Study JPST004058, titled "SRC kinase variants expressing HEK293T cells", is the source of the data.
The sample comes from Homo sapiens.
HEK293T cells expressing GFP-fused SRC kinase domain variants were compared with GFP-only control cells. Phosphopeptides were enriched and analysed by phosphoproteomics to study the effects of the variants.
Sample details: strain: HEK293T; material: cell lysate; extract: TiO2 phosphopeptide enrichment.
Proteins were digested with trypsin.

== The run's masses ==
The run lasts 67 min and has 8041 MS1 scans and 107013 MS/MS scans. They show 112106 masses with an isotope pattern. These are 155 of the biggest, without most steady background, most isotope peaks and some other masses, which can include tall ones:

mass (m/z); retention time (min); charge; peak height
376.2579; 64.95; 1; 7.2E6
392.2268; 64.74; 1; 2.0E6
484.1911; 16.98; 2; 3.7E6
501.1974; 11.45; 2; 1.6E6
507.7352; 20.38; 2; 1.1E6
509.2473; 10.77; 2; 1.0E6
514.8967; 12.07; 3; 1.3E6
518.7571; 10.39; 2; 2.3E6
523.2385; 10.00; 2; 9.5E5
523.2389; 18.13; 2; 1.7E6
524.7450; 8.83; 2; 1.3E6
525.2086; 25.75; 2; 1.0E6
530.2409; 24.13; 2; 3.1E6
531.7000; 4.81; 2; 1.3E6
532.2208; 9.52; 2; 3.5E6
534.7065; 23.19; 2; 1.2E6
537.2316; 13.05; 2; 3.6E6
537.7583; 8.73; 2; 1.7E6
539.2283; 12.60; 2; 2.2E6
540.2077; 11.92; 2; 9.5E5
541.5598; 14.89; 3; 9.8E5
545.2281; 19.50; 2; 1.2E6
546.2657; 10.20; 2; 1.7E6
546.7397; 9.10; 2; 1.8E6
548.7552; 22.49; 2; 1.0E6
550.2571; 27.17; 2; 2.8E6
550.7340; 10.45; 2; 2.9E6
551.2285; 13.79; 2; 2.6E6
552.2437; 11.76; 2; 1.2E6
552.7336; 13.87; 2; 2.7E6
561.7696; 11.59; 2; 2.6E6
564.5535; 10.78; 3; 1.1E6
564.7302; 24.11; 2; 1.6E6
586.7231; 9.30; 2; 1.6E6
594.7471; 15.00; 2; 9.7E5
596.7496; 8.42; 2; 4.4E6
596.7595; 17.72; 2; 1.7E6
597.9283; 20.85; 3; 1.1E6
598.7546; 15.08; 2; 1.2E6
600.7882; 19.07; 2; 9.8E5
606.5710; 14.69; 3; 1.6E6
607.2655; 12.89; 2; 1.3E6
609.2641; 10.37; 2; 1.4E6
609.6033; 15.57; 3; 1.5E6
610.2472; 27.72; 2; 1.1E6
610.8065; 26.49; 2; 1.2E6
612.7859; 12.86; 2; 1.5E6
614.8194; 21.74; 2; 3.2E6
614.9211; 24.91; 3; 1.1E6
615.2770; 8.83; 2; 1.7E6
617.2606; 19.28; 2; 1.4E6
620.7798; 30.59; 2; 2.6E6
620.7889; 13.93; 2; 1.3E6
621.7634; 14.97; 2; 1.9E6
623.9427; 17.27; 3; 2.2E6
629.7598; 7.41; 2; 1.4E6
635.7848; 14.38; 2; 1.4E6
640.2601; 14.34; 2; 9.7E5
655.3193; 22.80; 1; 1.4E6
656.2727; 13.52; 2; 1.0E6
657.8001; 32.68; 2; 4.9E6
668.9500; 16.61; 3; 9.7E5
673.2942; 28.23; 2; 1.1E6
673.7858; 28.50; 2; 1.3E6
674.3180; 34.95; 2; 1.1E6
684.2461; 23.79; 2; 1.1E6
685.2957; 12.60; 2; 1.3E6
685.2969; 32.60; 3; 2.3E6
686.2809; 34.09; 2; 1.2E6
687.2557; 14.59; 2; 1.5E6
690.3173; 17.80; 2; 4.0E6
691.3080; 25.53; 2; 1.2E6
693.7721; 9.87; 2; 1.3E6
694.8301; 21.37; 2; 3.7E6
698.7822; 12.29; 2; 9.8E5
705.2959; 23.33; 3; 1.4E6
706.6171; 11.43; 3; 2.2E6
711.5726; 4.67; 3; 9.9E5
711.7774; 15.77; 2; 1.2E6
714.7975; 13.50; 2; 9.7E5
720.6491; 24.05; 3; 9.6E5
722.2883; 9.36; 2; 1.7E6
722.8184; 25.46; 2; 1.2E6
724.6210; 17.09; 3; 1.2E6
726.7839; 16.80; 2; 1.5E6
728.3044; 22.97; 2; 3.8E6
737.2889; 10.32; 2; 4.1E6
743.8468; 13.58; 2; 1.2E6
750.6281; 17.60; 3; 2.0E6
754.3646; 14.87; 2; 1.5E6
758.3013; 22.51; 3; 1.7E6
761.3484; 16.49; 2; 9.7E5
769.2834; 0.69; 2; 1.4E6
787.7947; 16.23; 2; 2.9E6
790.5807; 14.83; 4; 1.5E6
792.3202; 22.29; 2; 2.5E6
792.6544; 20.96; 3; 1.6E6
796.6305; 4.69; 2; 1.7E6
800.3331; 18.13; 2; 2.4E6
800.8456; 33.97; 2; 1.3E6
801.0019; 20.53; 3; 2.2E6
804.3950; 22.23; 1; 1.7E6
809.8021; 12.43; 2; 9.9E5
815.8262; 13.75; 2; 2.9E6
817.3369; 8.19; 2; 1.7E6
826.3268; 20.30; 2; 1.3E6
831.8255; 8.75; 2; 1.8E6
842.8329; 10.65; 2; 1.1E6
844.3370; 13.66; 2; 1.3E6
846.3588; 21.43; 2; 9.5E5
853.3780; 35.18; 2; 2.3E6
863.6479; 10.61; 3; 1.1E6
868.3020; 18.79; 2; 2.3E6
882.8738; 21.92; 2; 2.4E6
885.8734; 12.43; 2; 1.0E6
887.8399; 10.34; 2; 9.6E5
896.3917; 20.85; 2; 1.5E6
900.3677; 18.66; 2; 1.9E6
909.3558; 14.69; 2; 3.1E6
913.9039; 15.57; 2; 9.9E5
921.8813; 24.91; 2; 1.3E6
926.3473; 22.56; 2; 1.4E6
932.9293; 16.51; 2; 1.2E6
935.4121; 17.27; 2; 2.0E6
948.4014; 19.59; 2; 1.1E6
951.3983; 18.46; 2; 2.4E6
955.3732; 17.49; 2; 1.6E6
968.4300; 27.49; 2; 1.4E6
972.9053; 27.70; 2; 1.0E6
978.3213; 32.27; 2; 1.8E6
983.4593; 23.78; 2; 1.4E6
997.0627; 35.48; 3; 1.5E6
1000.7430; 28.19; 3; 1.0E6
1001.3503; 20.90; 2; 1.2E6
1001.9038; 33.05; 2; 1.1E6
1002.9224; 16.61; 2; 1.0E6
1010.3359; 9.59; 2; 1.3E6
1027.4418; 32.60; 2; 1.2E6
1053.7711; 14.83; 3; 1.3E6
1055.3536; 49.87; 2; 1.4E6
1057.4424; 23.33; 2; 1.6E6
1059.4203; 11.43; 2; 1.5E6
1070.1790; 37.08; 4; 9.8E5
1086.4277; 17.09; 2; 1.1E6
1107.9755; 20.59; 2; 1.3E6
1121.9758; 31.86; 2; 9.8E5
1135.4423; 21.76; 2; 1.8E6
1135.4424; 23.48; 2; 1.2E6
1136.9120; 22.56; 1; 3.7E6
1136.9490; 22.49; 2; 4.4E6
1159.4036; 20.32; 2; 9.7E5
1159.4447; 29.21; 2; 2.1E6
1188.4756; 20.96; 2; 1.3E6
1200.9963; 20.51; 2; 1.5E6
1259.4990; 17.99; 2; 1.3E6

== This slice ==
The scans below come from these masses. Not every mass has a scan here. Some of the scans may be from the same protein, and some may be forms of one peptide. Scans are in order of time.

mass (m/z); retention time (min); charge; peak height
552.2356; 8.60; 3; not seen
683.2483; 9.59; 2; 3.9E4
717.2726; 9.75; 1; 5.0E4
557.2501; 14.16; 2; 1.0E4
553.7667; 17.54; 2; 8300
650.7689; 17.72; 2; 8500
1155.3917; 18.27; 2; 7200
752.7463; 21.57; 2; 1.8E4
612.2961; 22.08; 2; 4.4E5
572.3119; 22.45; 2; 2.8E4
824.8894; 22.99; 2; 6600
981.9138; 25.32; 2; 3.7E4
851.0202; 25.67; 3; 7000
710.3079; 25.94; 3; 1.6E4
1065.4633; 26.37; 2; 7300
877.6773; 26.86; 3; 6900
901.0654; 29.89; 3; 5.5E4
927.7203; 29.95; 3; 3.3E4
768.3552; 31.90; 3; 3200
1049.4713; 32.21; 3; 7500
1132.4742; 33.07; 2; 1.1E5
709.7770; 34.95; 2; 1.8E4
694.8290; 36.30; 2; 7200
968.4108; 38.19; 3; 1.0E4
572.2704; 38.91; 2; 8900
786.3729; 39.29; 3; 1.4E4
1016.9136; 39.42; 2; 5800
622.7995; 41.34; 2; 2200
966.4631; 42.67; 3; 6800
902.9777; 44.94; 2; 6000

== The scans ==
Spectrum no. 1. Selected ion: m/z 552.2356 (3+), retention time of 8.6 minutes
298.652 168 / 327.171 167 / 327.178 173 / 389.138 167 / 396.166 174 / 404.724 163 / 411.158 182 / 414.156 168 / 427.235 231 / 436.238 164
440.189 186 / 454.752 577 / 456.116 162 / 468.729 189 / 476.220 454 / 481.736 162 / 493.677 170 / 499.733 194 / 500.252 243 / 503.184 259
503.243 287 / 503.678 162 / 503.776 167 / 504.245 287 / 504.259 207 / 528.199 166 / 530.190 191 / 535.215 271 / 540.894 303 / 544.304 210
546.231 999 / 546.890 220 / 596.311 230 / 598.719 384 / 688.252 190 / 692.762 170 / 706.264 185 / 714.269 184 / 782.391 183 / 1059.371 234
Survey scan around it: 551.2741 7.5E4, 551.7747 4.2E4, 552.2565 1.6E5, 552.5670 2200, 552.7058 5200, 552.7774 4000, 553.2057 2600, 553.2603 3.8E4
Marked peaks: y6²⁺ 327.171, SEGH internal 411.158, y9²⁺ 499.733, b4 528.199, b9²⁺ 530.190, parent-H2O³⁺ 546.231, y5 596.311, b10²⁺ 598.719, b12²⁺ 706.264, y12²⁺ 714.269, b9 1059.371
Best hit: ARGY(ph)EESEGHNTPK (prob. 0.98)
Source protein: MORC family CW-type zinc finger protein 4 (MORC4, Q8TE76)

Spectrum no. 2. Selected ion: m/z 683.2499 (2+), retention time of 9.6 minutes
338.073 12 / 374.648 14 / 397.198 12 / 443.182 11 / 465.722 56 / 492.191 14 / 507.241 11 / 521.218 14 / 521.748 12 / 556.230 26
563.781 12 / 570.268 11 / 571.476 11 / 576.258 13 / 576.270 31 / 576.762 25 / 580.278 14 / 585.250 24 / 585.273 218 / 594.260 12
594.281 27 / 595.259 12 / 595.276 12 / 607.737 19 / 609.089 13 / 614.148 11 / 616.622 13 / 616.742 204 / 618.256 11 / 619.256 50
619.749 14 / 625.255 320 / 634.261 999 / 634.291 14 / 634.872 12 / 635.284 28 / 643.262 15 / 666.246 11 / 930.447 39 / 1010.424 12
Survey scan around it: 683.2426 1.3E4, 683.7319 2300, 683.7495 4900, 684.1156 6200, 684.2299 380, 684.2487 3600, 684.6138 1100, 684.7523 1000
Marked peaks: b3-H3PO4 338.073, y8²⁺ 465.722, y9-H3PO4²⁺ 507.241, y9²⁺ 556.230, parent-H3PO4²⁺ 634.261, y8 930.447
Best hit: S(ph)ST(ph)PRESPC(cam)GK (prob. 0.40); else SS(ph)T(ph)PRESPC(cam)GK (prob. 0.15); else none of these (prob. 0.45)
The peaks do not settle the modification site.
Source protein: E3 SUMO-protein ligase RanBP2 (RANBP2, P49792) (or a close relative), if the peptide is right

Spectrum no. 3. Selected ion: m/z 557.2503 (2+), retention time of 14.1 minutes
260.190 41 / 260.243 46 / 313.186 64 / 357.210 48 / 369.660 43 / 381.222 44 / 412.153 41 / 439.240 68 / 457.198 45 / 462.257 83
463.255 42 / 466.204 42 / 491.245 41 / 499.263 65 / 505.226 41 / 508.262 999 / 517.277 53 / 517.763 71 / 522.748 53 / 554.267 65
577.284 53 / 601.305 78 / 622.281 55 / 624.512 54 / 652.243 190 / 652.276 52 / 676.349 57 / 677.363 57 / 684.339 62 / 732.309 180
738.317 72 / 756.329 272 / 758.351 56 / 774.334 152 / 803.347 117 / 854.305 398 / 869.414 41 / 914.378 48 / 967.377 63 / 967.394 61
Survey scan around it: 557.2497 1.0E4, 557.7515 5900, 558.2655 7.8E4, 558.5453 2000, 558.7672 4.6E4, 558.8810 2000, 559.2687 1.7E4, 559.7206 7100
Marked peaks: y3-H2O 357.210, b4-H3PO4 439.240, y4 462.257, parent-H3PO4²⁺ 508.262, b5-H3PO4 554.267, y5 577.284, b5 652.243, y6 676.349, b7-H3PO4 756.329, b7 854.305, b8-H3PO4 869.414, b8 967.394
Best hit: RNS(ph)VDSDLK (prob. 0.99)
Source protein: SMC5-SMC6 complex localization factor protein 2 (SLF2, Q8IX21)

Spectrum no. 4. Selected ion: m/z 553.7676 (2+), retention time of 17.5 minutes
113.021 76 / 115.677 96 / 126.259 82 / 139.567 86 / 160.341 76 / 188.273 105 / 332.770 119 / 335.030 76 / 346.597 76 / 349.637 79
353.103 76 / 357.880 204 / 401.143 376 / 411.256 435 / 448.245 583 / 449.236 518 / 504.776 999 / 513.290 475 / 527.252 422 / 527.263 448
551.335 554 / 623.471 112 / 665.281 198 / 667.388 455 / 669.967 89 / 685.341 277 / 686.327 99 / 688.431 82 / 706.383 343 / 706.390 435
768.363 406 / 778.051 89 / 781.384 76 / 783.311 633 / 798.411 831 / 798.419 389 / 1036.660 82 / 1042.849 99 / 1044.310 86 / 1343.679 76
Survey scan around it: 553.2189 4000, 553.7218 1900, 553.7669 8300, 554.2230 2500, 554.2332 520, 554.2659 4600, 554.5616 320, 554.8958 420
Marked peaks: y3 401.143, b4 411.256, parent-H3PO4²⁺ 504.776, y5-H3PO4 527.252, b7 706.390, y7 783.311, y8-H3PO4 798.411
Best hit: LPISASHSS(ph)K (prob. 0.80); else LPISASHS(ph)SK (prob. 0.15)
The peaks do not settle the modification site.
Source protein: Nuclear pore complex protein Nup98-Nup96 (NUP98, P52948)

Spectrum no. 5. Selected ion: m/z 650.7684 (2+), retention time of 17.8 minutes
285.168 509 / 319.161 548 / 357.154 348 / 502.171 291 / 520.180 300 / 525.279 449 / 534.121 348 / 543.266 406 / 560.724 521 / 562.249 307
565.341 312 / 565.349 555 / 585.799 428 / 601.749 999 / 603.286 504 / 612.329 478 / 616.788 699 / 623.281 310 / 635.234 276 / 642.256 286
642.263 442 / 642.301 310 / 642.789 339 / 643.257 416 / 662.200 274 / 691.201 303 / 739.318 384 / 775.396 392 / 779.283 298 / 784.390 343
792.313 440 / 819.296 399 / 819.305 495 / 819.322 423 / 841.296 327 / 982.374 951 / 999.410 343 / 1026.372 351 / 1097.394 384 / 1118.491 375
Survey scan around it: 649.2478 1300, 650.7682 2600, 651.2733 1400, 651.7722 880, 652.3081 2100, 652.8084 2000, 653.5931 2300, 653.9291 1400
Marked peaks: y3 319.161, b3-NH3 502.171, parent-NH3²⁺ 642.256, b6 819.305, b7 982.374, b8 1097.394
Best hit: KFY(ph)DANYDGK (prob. 0.90)
Source protein: Microtubule-associated protein RP/EB family member 2 (MAPRE2, Q15555)

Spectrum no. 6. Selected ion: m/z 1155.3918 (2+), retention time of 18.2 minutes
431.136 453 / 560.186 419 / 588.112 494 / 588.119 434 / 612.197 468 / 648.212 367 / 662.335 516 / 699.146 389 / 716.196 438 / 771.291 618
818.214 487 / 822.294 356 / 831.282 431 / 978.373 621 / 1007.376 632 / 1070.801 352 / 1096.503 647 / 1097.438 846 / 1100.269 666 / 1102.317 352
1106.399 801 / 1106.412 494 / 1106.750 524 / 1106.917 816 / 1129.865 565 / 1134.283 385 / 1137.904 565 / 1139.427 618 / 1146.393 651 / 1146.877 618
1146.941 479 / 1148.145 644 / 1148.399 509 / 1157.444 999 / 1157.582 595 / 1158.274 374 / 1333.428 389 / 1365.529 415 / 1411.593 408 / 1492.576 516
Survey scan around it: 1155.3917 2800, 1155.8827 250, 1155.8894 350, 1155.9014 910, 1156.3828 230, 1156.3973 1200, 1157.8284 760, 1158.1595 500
Marked peaks: b5 560.186, y7 818.214, b8-H2O 831.282, b10 1106.399, y10-H3PO4 1106.412, parent-H2O²⁺ 1146.393, parent-NH3²⁺ 1146.877, y11 1333.428, b13 1492.576
Best hit: EEGEDSMAQEEKEET(ph)GDDSD (prob. 0.30); else EEGEDSMAQEEKEETGDDS(ph)D (prob. 0.30); else none of these (prob. 0.40)
The peaks do not settle the modification site.
Source protein: WD repeat-containing protein 55 (WDR55, Q9H6Y2), if the peptide is right

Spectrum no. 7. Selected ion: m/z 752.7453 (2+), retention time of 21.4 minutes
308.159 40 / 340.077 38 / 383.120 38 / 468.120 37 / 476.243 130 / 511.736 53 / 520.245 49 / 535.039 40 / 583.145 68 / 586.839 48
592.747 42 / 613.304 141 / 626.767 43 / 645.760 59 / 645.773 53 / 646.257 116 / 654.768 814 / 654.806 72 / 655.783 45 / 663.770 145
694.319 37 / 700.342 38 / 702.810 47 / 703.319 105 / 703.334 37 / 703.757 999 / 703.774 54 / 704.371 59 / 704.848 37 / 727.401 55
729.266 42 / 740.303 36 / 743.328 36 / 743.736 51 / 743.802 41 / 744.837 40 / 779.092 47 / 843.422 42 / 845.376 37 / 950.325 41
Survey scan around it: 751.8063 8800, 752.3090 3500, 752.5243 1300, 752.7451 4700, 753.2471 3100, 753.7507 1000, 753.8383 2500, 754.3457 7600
Marked peaks: y4 476.243, y5 613.304, parent-H3PO4²⁺ 703.757, parent-H2O²⁺ 743.736
Best hit: C(cam)MEC(cam)GS(ph)SHDTLQ (prob. 0.20); else C(cam)MEC(cam)GSS(ph)HDTLQ (prob. 0.10); else none of these (prob. 0.70)
The peaks do not settle the modification site.
Source protein: Teashirt homolog 3 (TSHZ3, Q63HK5) (or a close relative), if the peptide is right

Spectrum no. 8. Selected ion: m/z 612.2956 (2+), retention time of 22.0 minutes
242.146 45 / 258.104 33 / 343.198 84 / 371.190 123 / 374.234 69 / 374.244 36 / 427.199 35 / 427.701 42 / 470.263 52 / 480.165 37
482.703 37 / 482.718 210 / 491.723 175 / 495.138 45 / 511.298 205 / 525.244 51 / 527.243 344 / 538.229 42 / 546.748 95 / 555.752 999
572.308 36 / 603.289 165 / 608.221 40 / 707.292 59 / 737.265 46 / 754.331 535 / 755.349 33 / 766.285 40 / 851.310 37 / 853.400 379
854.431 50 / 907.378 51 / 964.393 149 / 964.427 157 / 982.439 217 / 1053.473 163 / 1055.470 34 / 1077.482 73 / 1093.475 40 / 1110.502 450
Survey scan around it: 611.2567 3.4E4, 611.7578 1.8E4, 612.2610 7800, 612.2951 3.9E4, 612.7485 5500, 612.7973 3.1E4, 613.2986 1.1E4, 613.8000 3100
Marked peaks: b3 242.146, a4 343.198, b4 371.190, y3 374.244, y6²⁺ 427.199, b5 470.263, VY(ph)H internal 480.165, b8²⁺ 482.703, y7-H2O²⁺ 482.718, y7²⁺ 491.723, Y(ph)HN internal 495.138, y4 511.298, y8²⁺ 527.243, y9-H2O²⁺ 546.748, y9²⁺ 555.752, parent-H2O²⁺ 603.289, Y(ph)HNL internal 608.221, y5 754.331, y6 853.400, b8 964.393, y7-H2O 964.427, y7 982.439, y8 1053.473, b9 1077.482, y9-NH3 1093.475, y9 1110.502
Best hit: IGAEVY(ph)HNLK (prob. 0.99)
Source protein: Alpha-enolase (ENO1, P06733)

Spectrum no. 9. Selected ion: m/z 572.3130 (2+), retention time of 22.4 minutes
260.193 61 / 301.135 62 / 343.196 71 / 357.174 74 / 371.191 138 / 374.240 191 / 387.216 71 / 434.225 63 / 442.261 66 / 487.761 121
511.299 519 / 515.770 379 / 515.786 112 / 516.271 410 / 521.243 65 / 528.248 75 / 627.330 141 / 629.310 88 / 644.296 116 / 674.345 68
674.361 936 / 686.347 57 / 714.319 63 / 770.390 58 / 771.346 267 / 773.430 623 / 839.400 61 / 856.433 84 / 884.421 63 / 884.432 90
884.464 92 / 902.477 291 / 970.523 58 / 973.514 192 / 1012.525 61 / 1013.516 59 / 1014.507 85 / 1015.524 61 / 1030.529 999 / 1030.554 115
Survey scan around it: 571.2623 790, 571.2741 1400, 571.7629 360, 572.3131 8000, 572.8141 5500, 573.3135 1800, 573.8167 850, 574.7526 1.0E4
Against scan 8, this peptide measures about 79.97 Da lighter. The peaks in common include scan 8's b4, y3 and y4. Moved by the same mass, divided by the ion's charge: scan 8's b8 to 884.421, y5 to 674.361, y6 to 773.430, y6²⁺ to 387.216, y7 to 902.477.
Marked peaks: y2 260.193, a4 343.196, GAEV internal 357.174, b4 371.191, y3 374.240, y6²⁺ 387.216, y4 511.299, y9²⁺ 515.770, y9²⁺ M+1 516.271, y5 674.361, b7 770.390, y6 773.430, a8 856.433, b8 884.421, y7-H2O 884.464, y7 902.477, y8 973.514, y9-H2O 1012.525, y9-NH3 1013.516, y9 1030.529
Best hit: IGAEVYHNLK (prob. 0.99)
Source protein: Alpha-enolase (ENO1, P06733)

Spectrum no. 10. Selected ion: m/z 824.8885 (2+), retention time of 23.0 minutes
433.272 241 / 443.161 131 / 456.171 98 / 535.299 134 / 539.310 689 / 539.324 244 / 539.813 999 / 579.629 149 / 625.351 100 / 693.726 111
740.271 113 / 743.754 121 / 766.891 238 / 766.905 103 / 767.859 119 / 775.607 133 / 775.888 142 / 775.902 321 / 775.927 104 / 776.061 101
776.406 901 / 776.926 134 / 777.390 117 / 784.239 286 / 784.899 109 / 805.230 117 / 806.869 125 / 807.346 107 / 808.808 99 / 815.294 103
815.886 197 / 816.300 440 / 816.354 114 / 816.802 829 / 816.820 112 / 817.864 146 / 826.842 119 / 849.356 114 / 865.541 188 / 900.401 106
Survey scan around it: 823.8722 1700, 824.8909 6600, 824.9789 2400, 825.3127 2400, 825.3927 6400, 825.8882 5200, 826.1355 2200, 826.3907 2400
Marked peaks: y7²⁺ 433.272, y9²⁺ 539.310, parent-H3PO4²⁺ 775.902, b7 784.239, parent-H2O²⁺ 815.886, y7 865.541
Best hit: TSDST(ph)PDPQRVPLR (prob. 0.25); else TS(ph)DSTPDPQRVPLR (prob. 0.15); else TSDS(ph)TPDPQRVPLR (prob. 0.10); else T(ph)SDSTPDPQRVPLR (prob. 0.05); else none of these (prob. 0.45)
The peaks do not settle the modification site.
Source protein: Nuclear pore complex protein Nup98-Nup96 (NUP98, P52948), if the peptide is right

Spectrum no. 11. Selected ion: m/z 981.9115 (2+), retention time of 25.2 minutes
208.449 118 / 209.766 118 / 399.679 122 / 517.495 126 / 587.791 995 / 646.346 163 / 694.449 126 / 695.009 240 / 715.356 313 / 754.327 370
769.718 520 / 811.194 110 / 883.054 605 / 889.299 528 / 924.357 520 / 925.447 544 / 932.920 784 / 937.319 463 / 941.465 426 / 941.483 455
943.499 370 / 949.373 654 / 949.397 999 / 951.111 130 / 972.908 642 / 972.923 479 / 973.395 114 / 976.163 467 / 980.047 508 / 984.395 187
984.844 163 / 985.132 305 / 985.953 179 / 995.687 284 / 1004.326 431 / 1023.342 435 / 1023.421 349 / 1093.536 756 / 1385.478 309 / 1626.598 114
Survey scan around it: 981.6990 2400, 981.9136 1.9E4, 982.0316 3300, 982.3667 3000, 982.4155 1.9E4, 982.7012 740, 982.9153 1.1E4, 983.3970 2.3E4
Marked peaks: none made
Best hit: no peptide assigned

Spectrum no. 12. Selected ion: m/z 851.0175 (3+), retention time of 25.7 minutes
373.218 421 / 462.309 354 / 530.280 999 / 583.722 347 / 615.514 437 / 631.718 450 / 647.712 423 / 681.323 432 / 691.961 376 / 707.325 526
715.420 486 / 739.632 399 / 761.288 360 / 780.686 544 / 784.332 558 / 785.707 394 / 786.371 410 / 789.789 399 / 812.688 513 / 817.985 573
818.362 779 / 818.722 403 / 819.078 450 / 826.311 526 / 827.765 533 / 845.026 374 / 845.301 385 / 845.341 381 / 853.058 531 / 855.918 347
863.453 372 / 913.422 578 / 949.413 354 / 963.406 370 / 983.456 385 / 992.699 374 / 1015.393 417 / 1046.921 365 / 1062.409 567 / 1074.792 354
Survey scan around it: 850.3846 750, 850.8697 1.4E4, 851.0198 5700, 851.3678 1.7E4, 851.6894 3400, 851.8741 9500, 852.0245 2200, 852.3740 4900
Marked peaks: none made
Best hit: unidentified

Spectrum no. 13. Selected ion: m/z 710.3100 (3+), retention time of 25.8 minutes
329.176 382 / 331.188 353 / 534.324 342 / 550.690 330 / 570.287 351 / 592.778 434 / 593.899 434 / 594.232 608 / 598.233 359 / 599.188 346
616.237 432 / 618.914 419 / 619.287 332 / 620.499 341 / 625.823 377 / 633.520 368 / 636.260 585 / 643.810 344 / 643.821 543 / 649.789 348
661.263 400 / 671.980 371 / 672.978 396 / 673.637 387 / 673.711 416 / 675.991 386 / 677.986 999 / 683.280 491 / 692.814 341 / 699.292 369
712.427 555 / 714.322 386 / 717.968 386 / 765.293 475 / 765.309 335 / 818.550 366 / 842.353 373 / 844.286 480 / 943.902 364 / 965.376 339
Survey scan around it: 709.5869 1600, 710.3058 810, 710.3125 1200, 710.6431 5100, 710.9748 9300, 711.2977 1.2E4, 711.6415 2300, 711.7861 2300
Marked peaks: y10²⁺ 550.690, b12²⁺ 643.821, b6 712.427
Best hit: KLEEVLSTEGAEENGNS(ph)DK (prob. 0.30); else KLEEVLS(ph)TEGAEENGNSDK (prob. 0.15); else KLEEVLST(ph)EGAEENGNSDK (prob. 0.10); else none of these (prob. 0.45)
The peaks do not settle the modification site.
Source protein: Protein phosphatase 1G (PPM1G, O15355), if the peptide is right

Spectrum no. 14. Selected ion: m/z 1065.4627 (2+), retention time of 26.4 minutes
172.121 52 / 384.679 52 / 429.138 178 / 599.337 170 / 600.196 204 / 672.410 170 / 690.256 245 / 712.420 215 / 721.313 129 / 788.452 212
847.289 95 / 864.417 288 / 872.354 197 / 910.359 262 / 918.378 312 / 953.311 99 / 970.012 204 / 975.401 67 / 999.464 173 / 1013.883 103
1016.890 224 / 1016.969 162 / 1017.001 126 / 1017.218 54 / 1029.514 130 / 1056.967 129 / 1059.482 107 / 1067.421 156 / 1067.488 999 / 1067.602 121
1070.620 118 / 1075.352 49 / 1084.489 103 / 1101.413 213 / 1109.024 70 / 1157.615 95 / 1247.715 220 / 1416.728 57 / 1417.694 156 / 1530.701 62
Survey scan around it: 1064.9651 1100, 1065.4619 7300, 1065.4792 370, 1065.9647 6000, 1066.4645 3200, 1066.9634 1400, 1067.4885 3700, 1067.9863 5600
Marked peaks: y3 429.138, b5 599.337, y5 600.196, b6 712.420, parent-NH3²⁺ 1056.967, b11 1157.615, b14 1530.701
Best hit: KLEEVLSTEGAEEN(deam)GNS(ph)DK (prob. 0.65); else none of these (prob. 0.35)
Source protein: Protein phosphatase 1G (PPM1G, O15355), if the peptide is right

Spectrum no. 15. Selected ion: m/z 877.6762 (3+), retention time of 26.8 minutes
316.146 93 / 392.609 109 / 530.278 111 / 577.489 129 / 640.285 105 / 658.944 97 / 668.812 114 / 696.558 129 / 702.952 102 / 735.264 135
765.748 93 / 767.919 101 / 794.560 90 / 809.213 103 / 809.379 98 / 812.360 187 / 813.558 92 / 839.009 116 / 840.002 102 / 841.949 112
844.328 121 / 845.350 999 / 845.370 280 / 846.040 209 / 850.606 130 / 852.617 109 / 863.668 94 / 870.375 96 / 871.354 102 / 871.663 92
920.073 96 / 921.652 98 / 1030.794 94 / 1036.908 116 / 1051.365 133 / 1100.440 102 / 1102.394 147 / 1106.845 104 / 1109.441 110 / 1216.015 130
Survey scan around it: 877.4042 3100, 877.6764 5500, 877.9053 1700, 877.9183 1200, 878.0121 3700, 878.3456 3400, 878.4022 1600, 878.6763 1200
Marked peaks: b3 316.146, b5 530.278, parent-H2O³⁺ 871.663, b17-H3PO4²⁺ 1036.908, y16²⁺ 1051.365, y18-H3PO4²⁺ 1109.441
Best hit: DSLITPHVSRS(ph)S(ph)T(ph)PRES(ph)PC(cam)GK (prob. 0.10); else DSLITPHVS(ph)RS(ph)ST(ph)PRES(ph)PC(cam)GK (prob. 0.10); else DSLITPHVS(ph)RSS(ph)T(ph)PRES(ph)PC(cam)GK (prob. 0.05); else DSLITPHVS(ph)RS(ph)S(ph)TPRES(ph)PC(cam)GK (prob. 0.05); else none of these (prob. 0.70)
The peaks do not settle the modification site.
Source protein: E3 SUMO-protein ligase RanBP2 (RANBP2, P49792) (or a close relative), if the peptide is right

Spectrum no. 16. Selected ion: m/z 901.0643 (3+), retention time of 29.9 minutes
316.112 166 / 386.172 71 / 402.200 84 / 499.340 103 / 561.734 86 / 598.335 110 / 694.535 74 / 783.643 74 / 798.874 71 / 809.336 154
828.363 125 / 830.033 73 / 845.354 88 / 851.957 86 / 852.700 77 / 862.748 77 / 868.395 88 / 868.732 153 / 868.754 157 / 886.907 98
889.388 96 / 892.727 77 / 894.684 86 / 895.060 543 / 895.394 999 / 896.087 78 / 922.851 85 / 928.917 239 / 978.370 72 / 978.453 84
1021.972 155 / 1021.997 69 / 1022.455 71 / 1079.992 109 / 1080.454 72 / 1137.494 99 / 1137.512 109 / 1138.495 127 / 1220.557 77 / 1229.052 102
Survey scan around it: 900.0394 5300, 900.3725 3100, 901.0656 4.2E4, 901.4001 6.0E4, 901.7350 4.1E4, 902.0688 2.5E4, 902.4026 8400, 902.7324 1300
Marked peaks: b3 316.112, y4 499.340, b8 845.354, parent-H3PO4³⁺ 868.395, parent-H3PO4³⁺ M+1 868.732, parent-H2O³⁺ 895.060, parent-NH3³⁺ 895.394, y17²⁺ 928.917, y18²⁺ 978.453, y19²⁺ 1021.972, y23-NH3²⁺ 1220.557, y23²⁺ 1229.052
Best hit: EDALDDSVSSSSVHAS(ph)PLASS(ph)PVRK (prob. 0.35); else EDALDDSVSSSS(ph)VHASPLASS(ph)PVRK (prob. 0.10); else EDALDDSVSSSSVHAS(ph)PLAS(ph)SPVRK (prob. 0.05); else EDALDDSVSSSSVHASPLAS(ph)S(ph)PVRK (prob. 0.05); else none of these (prob. 0.45)
The peaks do not settle the modification site.
Source protein: E3 SUMO-protein ligase RanBP2 (RANBP2, P49792) (or a close relative), if the peptide is right

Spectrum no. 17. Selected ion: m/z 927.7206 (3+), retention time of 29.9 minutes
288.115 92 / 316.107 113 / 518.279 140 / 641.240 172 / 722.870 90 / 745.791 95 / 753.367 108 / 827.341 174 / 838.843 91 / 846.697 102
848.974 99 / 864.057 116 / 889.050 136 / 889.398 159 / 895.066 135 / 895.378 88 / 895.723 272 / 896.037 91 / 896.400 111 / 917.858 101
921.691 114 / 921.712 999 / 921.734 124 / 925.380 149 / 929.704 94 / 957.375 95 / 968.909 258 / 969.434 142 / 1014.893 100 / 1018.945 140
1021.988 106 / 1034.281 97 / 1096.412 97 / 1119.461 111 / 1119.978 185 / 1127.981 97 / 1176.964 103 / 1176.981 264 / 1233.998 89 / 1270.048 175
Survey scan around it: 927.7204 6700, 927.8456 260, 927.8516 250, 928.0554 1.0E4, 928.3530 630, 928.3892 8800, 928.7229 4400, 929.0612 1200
Marked peaks: a3 288.115, b6-H2O 641.240, y6 753.367, b8-H2O 827.341, parent-H3PO4³⁺ 895.066, parent-H2O³⁺ 921.712, y16²⁺ 925.380, y17²⁺ 968.909, y18-H3PO4²⁺ 969.434, b19²⁺ 1014.893, y20²⁺ 1119.461, y21-H3PO4²⁺ 1127.981, y21²⁺ 1176.981
Best hit: EDALDDSVSSSS(ph)VHAS(ph)PLASS(ph)PVRK (prob. 0.20); else EDALDDSVSSS(ph)SVHAS(ph)PLASS(ph)PVRK (prob. 0.15); else EDALDDSVSS(ph)SSVHAS(ph)PLASS(ph)PVRK (prob. 0.15); else none of these (prob. 0.50)
The peaks do not settle the modification site.
Source protein: E3 SUMO-protein ligase RanBP2 (RANBP2, P49792) (or a close relative), if the peptide is right

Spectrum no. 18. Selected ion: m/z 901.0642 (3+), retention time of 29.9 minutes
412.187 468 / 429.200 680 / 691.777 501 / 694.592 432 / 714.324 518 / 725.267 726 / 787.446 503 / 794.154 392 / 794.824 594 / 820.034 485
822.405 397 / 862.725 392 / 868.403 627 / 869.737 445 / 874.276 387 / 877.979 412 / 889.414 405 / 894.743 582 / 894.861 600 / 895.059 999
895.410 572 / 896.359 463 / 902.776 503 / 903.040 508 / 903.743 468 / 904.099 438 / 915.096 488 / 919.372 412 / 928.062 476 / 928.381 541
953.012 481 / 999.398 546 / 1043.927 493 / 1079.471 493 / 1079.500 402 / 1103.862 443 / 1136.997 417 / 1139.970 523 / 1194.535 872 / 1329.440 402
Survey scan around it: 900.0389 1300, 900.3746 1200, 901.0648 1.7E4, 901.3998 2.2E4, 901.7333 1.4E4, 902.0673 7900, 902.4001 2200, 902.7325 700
Marked peaks: b4 429.200, parent-H3PO4³⁺ 868.403, parent-H2O³⁺ 895.059, y20²⁺ 1079.471, y21²⁺ 1136.997
Best hit: EDALDDSVSSSSVHAS(ph)PLASS(ph)PVRK (prob. 0.15); else EDALDDSVSSSSVHASPLAS(ph)S(ph)PVRK (prob. 0.10); else none of these (prob. 0.75)
The peaks do not settle the modification site.
Source protein: E3 SUMO-protein ligase RanBP2 (RANBP2, P49792) (or a close relative), if the peptide is right

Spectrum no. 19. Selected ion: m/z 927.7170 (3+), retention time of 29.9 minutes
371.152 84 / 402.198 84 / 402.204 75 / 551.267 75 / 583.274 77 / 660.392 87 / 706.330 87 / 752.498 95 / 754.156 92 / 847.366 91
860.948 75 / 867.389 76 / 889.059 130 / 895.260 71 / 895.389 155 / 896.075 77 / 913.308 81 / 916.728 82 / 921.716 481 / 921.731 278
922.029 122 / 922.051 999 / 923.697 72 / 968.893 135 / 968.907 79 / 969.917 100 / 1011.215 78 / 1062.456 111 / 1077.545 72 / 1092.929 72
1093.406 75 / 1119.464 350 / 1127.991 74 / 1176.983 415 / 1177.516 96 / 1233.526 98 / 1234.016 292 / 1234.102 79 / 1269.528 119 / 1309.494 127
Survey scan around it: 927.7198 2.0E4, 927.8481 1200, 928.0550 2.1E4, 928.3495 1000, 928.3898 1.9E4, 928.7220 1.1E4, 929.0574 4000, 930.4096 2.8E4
Marked peaks: none made
Best hit: no confident match

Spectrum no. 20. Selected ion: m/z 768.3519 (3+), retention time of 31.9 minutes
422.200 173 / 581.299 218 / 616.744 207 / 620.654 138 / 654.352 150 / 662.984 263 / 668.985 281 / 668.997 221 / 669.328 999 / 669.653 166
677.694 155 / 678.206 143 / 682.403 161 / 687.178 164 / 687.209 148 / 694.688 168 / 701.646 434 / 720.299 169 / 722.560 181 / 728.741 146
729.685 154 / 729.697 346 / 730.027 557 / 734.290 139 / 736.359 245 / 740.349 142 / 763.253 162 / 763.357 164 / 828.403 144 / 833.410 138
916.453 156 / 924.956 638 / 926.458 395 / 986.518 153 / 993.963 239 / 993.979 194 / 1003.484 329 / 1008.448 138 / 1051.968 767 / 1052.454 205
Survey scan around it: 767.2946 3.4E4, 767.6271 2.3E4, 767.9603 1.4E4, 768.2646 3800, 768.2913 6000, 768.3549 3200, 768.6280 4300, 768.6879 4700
Marked peaks: y10²⁺ 581.299, y19³⁺ 701.646, b7-H2O 720.299, y17-NH3²⁺ 916.453, y17²⁺ 924.956, y18²⁺ 1008.448, y19²⁺ 1051.968
Best hit: SISS(ph)PSVSSETMDKPVDLSTR (prob. 0.50); else none of these (prob. 0.50)
Source protein: E3 SUMO-protein ligase RanBP2 (RANBP2, P49792), if the peptide is right

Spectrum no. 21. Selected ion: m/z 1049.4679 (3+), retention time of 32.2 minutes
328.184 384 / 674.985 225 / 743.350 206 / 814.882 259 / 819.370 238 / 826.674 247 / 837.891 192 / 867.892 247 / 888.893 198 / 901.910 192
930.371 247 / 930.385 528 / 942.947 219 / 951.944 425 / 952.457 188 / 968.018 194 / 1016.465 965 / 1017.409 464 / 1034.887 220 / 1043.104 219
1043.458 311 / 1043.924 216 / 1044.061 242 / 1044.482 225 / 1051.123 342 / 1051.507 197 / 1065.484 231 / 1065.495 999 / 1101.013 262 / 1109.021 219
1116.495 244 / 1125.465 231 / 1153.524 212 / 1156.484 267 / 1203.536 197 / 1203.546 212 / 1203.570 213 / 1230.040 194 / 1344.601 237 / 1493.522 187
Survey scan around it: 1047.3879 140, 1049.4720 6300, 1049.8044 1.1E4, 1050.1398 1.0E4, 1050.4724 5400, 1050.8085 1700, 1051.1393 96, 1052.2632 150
Marked peaks: b14²⁺ 743.350, b17²⁺ 901.910, y8 930.385, b18-NH3²⁺ 942.947, y9 1017.409, parent-H2O³⁺ 1043.458, b20²⁺ 1065.495, b21²⁺ 1109.021, y10 1116.495, y12 1344.601
Best hit: ERTDVIQGDDVADATSEVEVSSTSETT(ph)PK (prob. 0.25); else ERTDVIQGDDVADATSEVEVSSTS(ph)ETTPK (prob. 0.15); else ERTDVIQGDDVADATSEVEVSSTSET(ph)TPK (prob. 0.05); else none of these (prob. 0.55)
The peaks do not settle the modification site.
Source protein: E3 SUMO-protein ligase RanBP2 (RANBP2, P49792), if the peptide is right

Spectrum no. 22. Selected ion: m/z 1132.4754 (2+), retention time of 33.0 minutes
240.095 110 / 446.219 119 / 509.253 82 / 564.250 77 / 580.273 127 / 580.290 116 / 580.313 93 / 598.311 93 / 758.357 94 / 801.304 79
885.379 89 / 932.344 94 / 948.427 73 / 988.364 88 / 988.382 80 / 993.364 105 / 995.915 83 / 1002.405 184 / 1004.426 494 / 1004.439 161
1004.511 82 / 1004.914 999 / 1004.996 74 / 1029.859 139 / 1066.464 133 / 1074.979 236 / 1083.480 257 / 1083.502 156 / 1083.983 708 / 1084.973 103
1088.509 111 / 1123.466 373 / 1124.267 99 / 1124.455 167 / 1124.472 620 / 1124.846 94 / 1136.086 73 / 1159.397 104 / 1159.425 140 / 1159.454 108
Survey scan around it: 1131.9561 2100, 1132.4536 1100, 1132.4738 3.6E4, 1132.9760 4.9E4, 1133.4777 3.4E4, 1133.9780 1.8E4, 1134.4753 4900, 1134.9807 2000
Marked peaks: b2-NH3 240.095, y4 446.219, b5 580.273, y7 801.304, y18-NH3²⁺ 995.915, y18²⁺ 1004.426, parent-H3PO4²⁺ 1083.480, b9-NH3 1088.509, parent-H2O²⁺ 1123.466, y11 1159.425
Best hit: QQPPEPEWIGDGESTS(ph)PSDK (prob. 0.60); else QQPPEPEWIGDGES(ph)TSPSDK (prob. 0.10); else QQPPEPEWIGDGEST(ph)SPSDK (prob. 0.10); else QQPPEPEWIGDGESTSPS(ph)DK (prob. 0.10)
The peaks do not settle the modification site.
Source protein: ATP-binding cassette sub-family F member 1 (ABCF1, Q8NE71)

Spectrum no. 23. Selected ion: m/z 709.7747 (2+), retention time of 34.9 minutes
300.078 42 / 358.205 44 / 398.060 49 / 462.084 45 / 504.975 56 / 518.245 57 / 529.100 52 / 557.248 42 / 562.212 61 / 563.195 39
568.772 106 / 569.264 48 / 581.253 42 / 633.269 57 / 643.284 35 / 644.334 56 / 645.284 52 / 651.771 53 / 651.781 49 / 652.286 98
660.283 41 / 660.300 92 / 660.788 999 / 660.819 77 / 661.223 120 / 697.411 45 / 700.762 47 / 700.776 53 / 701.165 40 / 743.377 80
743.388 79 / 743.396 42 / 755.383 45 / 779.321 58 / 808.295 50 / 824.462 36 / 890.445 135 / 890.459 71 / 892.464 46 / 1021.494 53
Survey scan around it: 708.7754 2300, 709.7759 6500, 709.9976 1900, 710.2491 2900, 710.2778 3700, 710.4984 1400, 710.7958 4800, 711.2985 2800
Marked peaks: b3-H3PO4 300.078, y4 358.205, b3 398.060, b4 529.100, y10²⁺ 568.772, parent-H3PO4²⁺ 660.788, parent-H2O²⁺ 700.776, y7 743.388, y8 890.445, y9 1021.494
Best hit: S(ph)DDMFTFHGPGK (prob. 0.90)
Source protein: E3 SUMO-protein ligase RanBP2 (RANBP2, P49792)

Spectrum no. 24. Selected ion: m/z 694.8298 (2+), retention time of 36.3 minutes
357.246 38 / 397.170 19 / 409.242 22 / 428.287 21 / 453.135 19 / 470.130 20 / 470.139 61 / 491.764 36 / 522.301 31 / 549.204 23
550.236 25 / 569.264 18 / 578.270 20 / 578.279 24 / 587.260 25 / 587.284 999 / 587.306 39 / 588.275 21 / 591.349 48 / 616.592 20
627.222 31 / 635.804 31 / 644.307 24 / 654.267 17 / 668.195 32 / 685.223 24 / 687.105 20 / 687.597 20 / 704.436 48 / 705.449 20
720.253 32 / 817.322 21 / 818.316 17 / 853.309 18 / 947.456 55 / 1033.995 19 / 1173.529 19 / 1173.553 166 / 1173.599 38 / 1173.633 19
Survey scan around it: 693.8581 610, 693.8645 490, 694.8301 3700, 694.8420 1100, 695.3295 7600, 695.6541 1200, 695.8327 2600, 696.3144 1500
Marked peaks: y3 357.246, y4 428.287, PEY(ph) internal 470.130, y9-H2O²⁺ 578.279, y9²⁺ 587.284, y5 591.349, y10²⁺ 644.307, b5-NH3 668.195, b5 685.223, y6 704.436, PEY(ph)IYA internal 817.322, y7 947.456, y9 1173.553
Best hit: TNPEY(ph)IYAPLK (prob. 0.99)
Source protein: NF-kappa-B-repressing factor (NKRF, O15226)

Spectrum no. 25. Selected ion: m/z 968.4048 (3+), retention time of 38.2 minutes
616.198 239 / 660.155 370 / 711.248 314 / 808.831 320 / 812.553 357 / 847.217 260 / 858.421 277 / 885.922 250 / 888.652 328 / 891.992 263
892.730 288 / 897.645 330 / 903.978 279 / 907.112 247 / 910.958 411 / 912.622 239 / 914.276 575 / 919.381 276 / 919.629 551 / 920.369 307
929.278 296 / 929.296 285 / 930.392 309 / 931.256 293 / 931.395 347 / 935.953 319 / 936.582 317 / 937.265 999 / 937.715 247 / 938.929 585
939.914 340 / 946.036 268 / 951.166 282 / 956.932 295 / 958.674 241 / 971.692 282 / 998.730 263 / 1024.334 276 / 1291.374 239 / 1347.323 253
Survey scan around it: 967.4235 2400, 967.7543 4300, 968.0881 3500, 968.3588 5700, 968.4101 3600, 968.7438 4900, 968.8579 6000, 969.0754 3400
Marked peaks: b5 660.155, y15²⁺ 885.922
Best hit: DDDAY(ph)KTEDSDDIHFEPVVQMPEK (prob. 0.60); else none of these (prob. 0.40)
Source protein: E3 SUMO-protein ligase RanBP2 (RANBP2, P49792) (or a close relative), if the peptide is right

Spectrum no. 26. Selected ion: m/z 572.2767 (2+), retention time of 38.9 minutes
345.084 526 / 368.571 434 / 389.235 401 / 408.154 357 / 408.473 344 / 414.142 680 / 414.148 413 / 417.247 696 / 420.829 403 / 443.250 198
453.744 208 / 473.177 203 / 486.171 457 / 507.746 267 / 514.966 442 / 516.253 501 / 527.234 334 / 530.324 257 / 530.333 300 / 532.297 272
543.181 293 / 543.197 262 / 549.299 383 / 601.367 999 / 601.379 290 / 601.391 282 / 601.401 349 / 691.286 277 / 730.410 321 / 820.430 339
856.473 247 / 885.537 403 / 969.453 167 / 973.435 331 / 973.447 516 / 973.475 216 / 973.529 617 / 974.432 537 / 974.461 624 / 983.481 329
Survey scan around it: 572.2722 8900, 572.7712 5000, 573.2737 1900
Marked peaks: b3 414.142, y3 417.247, y4 530.333, b4 543.181, y5 601.367, y6 730.410, y7 973.435
Best hit: GIY(ph)EALELR (prob. 0.99)
Source protein: Alpha-enolase (ENO1, P06733) (or a close relative)

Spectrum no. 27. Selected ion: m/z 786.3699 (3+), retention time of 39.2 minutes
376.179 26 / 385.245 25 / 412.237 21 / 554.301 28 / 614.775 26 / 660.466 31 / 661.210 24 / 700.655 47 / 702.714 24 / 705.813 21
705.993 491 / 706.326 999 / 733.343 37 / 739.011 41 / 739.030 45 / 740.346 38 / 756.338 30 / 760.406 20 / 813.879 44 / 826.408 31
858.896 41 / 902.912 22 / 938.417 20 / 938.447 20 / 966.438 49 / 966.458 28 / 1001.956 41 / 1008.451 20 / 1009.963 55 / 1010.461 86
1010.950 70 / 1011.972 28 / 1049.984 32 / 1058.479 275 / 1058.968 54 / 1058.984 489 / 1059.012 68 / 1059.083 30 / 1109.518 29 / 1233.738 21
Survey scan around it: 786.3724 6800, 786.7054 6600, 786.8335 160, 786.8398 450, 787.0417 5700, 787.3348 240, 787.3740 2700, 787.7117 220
Marked peaks: y3 376.179, b7 554.301, y19³⁺ 705.993, y19³⁺ M+1 706.326, y20³⁺ 739.011, y6 760.406, y14²⁺ 858.896, y17²⁺ 966.438, y18²⁺ 1009.963, y18²⁺ M+1 1010.461, y19-NH3²⁺ 1049.984, y19²⁺ 1058.479, y19²⁺ M+1 1058.984
Best hit: AAVPSGASTGIY(ph)EALELRDNDK (prob. 0.85); else none of these (prob. 0.15)
Source protein: Alpha-enolase (ENO1, P06733)

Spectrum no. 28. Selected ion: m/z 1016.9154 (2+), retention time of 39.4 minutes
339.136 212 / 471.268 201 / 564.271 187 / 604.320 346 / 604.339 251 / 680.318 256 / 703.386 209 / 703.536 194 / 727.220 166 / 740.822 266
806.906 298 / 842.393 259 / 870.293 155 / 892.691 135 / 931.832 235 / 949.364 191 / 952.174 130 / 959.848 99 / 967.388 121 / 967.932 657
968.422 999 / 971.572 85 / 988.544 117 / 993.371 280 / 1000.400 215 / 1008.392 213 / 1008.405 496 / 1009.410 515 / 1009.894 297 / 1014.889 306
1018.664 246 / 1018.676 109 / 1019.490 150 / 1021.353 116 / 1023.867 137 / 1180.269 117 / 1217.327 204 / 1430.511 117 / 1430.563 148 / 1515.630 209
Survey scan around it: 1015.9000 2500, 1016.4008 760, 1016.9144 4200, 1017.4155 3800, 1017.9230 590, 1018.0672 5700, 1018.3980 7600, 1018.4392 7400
Marked peaks: b3 339.136, y5 604.320, y6 703.386, parent-H3PO4²⁺ 967.932, parent-NH3²⁺ 1008.405, b10 1217.327, b14-H3PO4 1515.630
Best hit: HSNS(ph)NS(ph)VDDTIVALNMR (prob. 0.25); else HS(ph)NSNS(ph)VDDTIVALNMR (prob. 0.25); else HS(ph)NS(ph)NSVDDTIVALNMR (prob. 0.15); else HSNSNS(ph)VDDT(ph)IVALNMR (prob. 0.10); else none of these (prob. 0.25)
The peaks do not settle the modification site.
Source protein: Nuclear pore complex protein Nup98-Nup96 (NUP98, P52948), if the peptide is right

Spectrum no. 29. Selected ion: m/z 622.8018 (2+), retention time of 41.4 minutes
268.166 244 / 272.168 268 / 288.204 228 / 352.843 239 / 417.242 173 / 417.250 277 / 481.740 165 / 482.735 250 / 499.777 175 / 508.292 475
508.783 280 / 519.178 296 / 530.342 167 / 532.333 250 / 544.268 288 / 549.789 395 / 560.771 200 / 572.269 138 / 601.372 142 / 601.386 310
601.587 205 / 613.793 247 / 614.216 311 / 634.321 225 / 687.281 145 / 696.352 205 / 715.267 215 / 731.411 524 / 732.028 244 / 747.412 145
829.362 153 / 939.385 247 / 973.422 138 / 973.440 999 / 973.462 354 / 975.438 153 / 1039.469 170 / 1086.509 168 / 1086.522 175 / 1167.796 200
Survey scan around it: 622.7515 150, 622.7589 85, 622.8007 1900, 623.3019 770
Compared with scan 26, the neutral mass is about 101.05 Da heavier. The peaks in common include scan 26's y3, y5 and y7.
Marked peaks: y2 288.204, y3 417.242, y9²⁺ 572.269, y5 601.372, parent-H2O²⁺ 613.793, b6 715.267, b8-H2O 939.385, y7 973.440, y8 1086.522
Best hit: TGIY(ph)EALELR (prob. 0.99)
Source protein: Alpha-enolase (ENO1, P06733) (or a close relative)

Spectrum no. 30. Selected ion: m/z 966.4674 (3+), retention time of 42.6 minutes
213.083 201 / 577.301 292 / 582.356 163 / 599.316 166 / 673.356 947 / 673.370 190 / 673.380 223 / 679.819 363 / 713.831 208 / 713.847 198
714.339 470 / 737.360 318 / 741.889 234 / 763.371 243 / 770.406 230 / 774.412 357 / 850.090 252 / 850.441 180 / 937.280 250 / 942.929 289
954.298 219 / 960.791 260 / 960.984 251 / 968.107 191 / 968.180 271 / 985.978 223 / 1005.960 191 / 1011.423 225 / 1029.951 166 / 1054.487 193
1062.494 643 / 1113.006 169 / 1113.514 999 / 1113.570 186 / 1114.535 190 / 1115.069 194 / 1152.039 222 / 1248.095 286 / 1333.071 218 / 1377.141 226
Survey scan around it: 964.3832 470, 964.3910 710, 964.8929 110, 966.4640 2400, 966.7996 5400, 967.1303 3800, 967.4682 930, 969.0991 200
Marked peaks: y6 673.356, y11²⁺ 679.819, b13²⁺ 713.831, y7 774.412, parent-NH3³⁺ 960.791, b17²⁺ 1005.960, b18²⁺ 1062.494, b19²⁺ 1113.006
Best hit: KKPEDSPSDDDVLIVY(ph)ELTPTAEQK (prob. 0.60); else none of these (prob. 0.40)
Source protein: E3 SUMO-protein ligase RanBP2 (RANBP2, P49792), if the peptide is right

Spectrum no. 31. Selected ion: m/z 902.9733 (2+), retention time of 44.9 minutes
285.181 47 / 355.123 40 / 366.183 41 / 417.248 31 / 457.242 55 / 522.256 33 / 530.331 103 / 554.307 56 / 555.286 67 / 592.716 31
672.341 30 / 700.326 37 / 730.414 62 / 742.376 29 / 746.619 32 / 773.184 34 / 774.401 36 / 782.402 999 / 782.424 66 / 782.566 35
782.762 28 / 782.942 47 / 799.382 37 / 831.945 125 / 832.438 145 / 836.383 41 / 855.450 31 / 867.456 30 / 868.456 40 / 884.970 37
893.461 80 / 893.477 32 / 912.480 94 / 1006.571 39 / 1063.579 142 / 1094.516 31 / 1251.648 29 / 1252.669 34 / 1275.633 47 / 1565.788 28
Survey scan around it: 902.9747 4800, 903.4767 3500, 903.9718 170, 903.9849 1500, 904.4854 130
Compared with scan 26, the neutral mass is about 661.39 Da heavier. Recurring here: that scan's y3, y4 and y6.
Marked peaks: y3 417.248, y4 530.331, y6 730.414, b9 742.376, y15²⁺ 782.402, b10 799.382, y16²⁺ 831.945, y17²⁺ 867.456, y7 893.477, b11 912.480, y8 1006.571, y9 1063.579, y11 1251.648, b14 1275.633
Best hit: AAVPSGASTGIYEALELR (prob. 0.99)
Source protein: Alpha-enolase (ENO1, P06733) (or a close relative)

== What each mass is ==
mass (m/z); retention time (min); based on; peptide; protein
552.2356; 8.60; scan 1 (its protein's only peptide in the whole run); ARGY(ph)EESEGHNTPK; MORC4 (rests on one peptide)
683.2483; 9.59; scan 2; S(ph)ST(ph)PRESPC(cam)GK (only a guess); RANBP2 (or a close relative), if the peptide is right
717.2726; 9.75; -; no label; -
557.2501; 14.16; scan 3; RNS(ph)VDSDLK; SLF2
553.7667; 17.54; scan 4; LPISASHSS(ph)K (site uncertain); NUP98
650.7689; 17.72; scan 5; KFY(ph)DANYDGK; MAPRE2
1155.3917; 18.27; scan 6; EEGEDSMAQEEKEET(ph)GDDSD (only a guess); WDR55, if the peptide is right
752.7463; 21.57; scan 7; C(cam)MEC(cam)GS(ph)SHDTLQ (only a guess); TSHZ3 (or a close relative), if the peptide is right
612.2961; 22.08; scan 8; IGAEVY(ph)HNLK; ENO1
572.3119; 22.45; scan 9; IGAEVYHNLK; ENO1
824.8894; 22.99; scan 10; TSDST(ph)PDPQRVPLR (only a guess); NUP98, if the peptide is right
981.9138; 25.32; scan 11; no label; -
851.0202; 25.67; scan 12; no label; -
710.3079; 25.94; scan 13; KLEEVLSTEGAEENGNS(ph)DK (only a guess); PPM1G, if the peptide is right
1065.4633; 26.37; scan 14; KLEEVLSTEGAEEN(deam)GNS(ph)DK (uncertain); PPM1G, if the peptide is right
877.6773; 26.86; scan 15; DSLITPHVSRS(ph)S(ph)T(ph)PRES(ph)PC(cam)GK (only a guess); RANBP2 (or a close relative), if the peptide is right
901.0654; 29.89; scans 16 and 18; EDALDDSVSSSSVHAS(ph)PLASS(ph)PVRK (only a guess); RANBP2 (or a close relative), if the peptide is right
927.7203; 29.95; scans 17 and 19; EDALDDSVSSSS(ph)VHAS(ph)PLASS(ph)PVRK (only a guess); RANBP2 (or a close relative), if the peptide is right
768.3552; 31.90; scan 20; SISS(ph)PSVSSETMDKPVDLSTR (uncertain); RANBP2, if the peptide is right
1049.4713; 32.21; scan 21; ERTDVIQGDDVADATSEVEVSSTSETT(ph)PK (only a guess); RANBP2, if the peptide is right
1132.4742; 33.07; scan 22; QQPPEPEWIGDGESTS(ph)PSDK (site uncertain); ABCF1
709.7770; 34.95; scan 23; S(ph)DDMFTFHGPGK; RANBP2
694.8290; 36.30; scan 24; TNPEY(ph)IYAPLK; NKRF
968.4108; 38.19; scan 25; DDDAY(ph)KTEDSDDIHFEPVVQMPEK (uncertain); RANBP2 (or a close relative), if the peptide is right
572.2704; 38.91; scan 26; GIY(ph)EALELR; ENO1 (or a close relative)
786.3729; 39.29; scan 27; AAVPSGASTGIY(ph)EALELRDNDK; ENO1
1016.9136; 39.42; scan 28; HSNS(ph)NS(ph)VDDTIVALNMR (only a guess); NUP98, if the peptide is right
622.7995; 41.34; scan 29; TGIY(ph)EALELR; ENO1 (or a close relative)
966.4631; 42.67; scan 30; KKPEDSPSDDDVLIVY(ph)ELTPTAEQK (uncertain); RANBP2, if the peptide is right
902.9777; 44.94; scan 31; AAVPSGASTGIYEALELR; ENO1 (or a close relative)

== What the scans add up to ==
- Scans 8, 9, 26, 27, 29 and 31: 5 peptides of Alpha-enolase (ENO1, P06733). These scans cover residues 33-54 and 184-193 of its 434 residues. 3 of the peptides could also come from a close relative.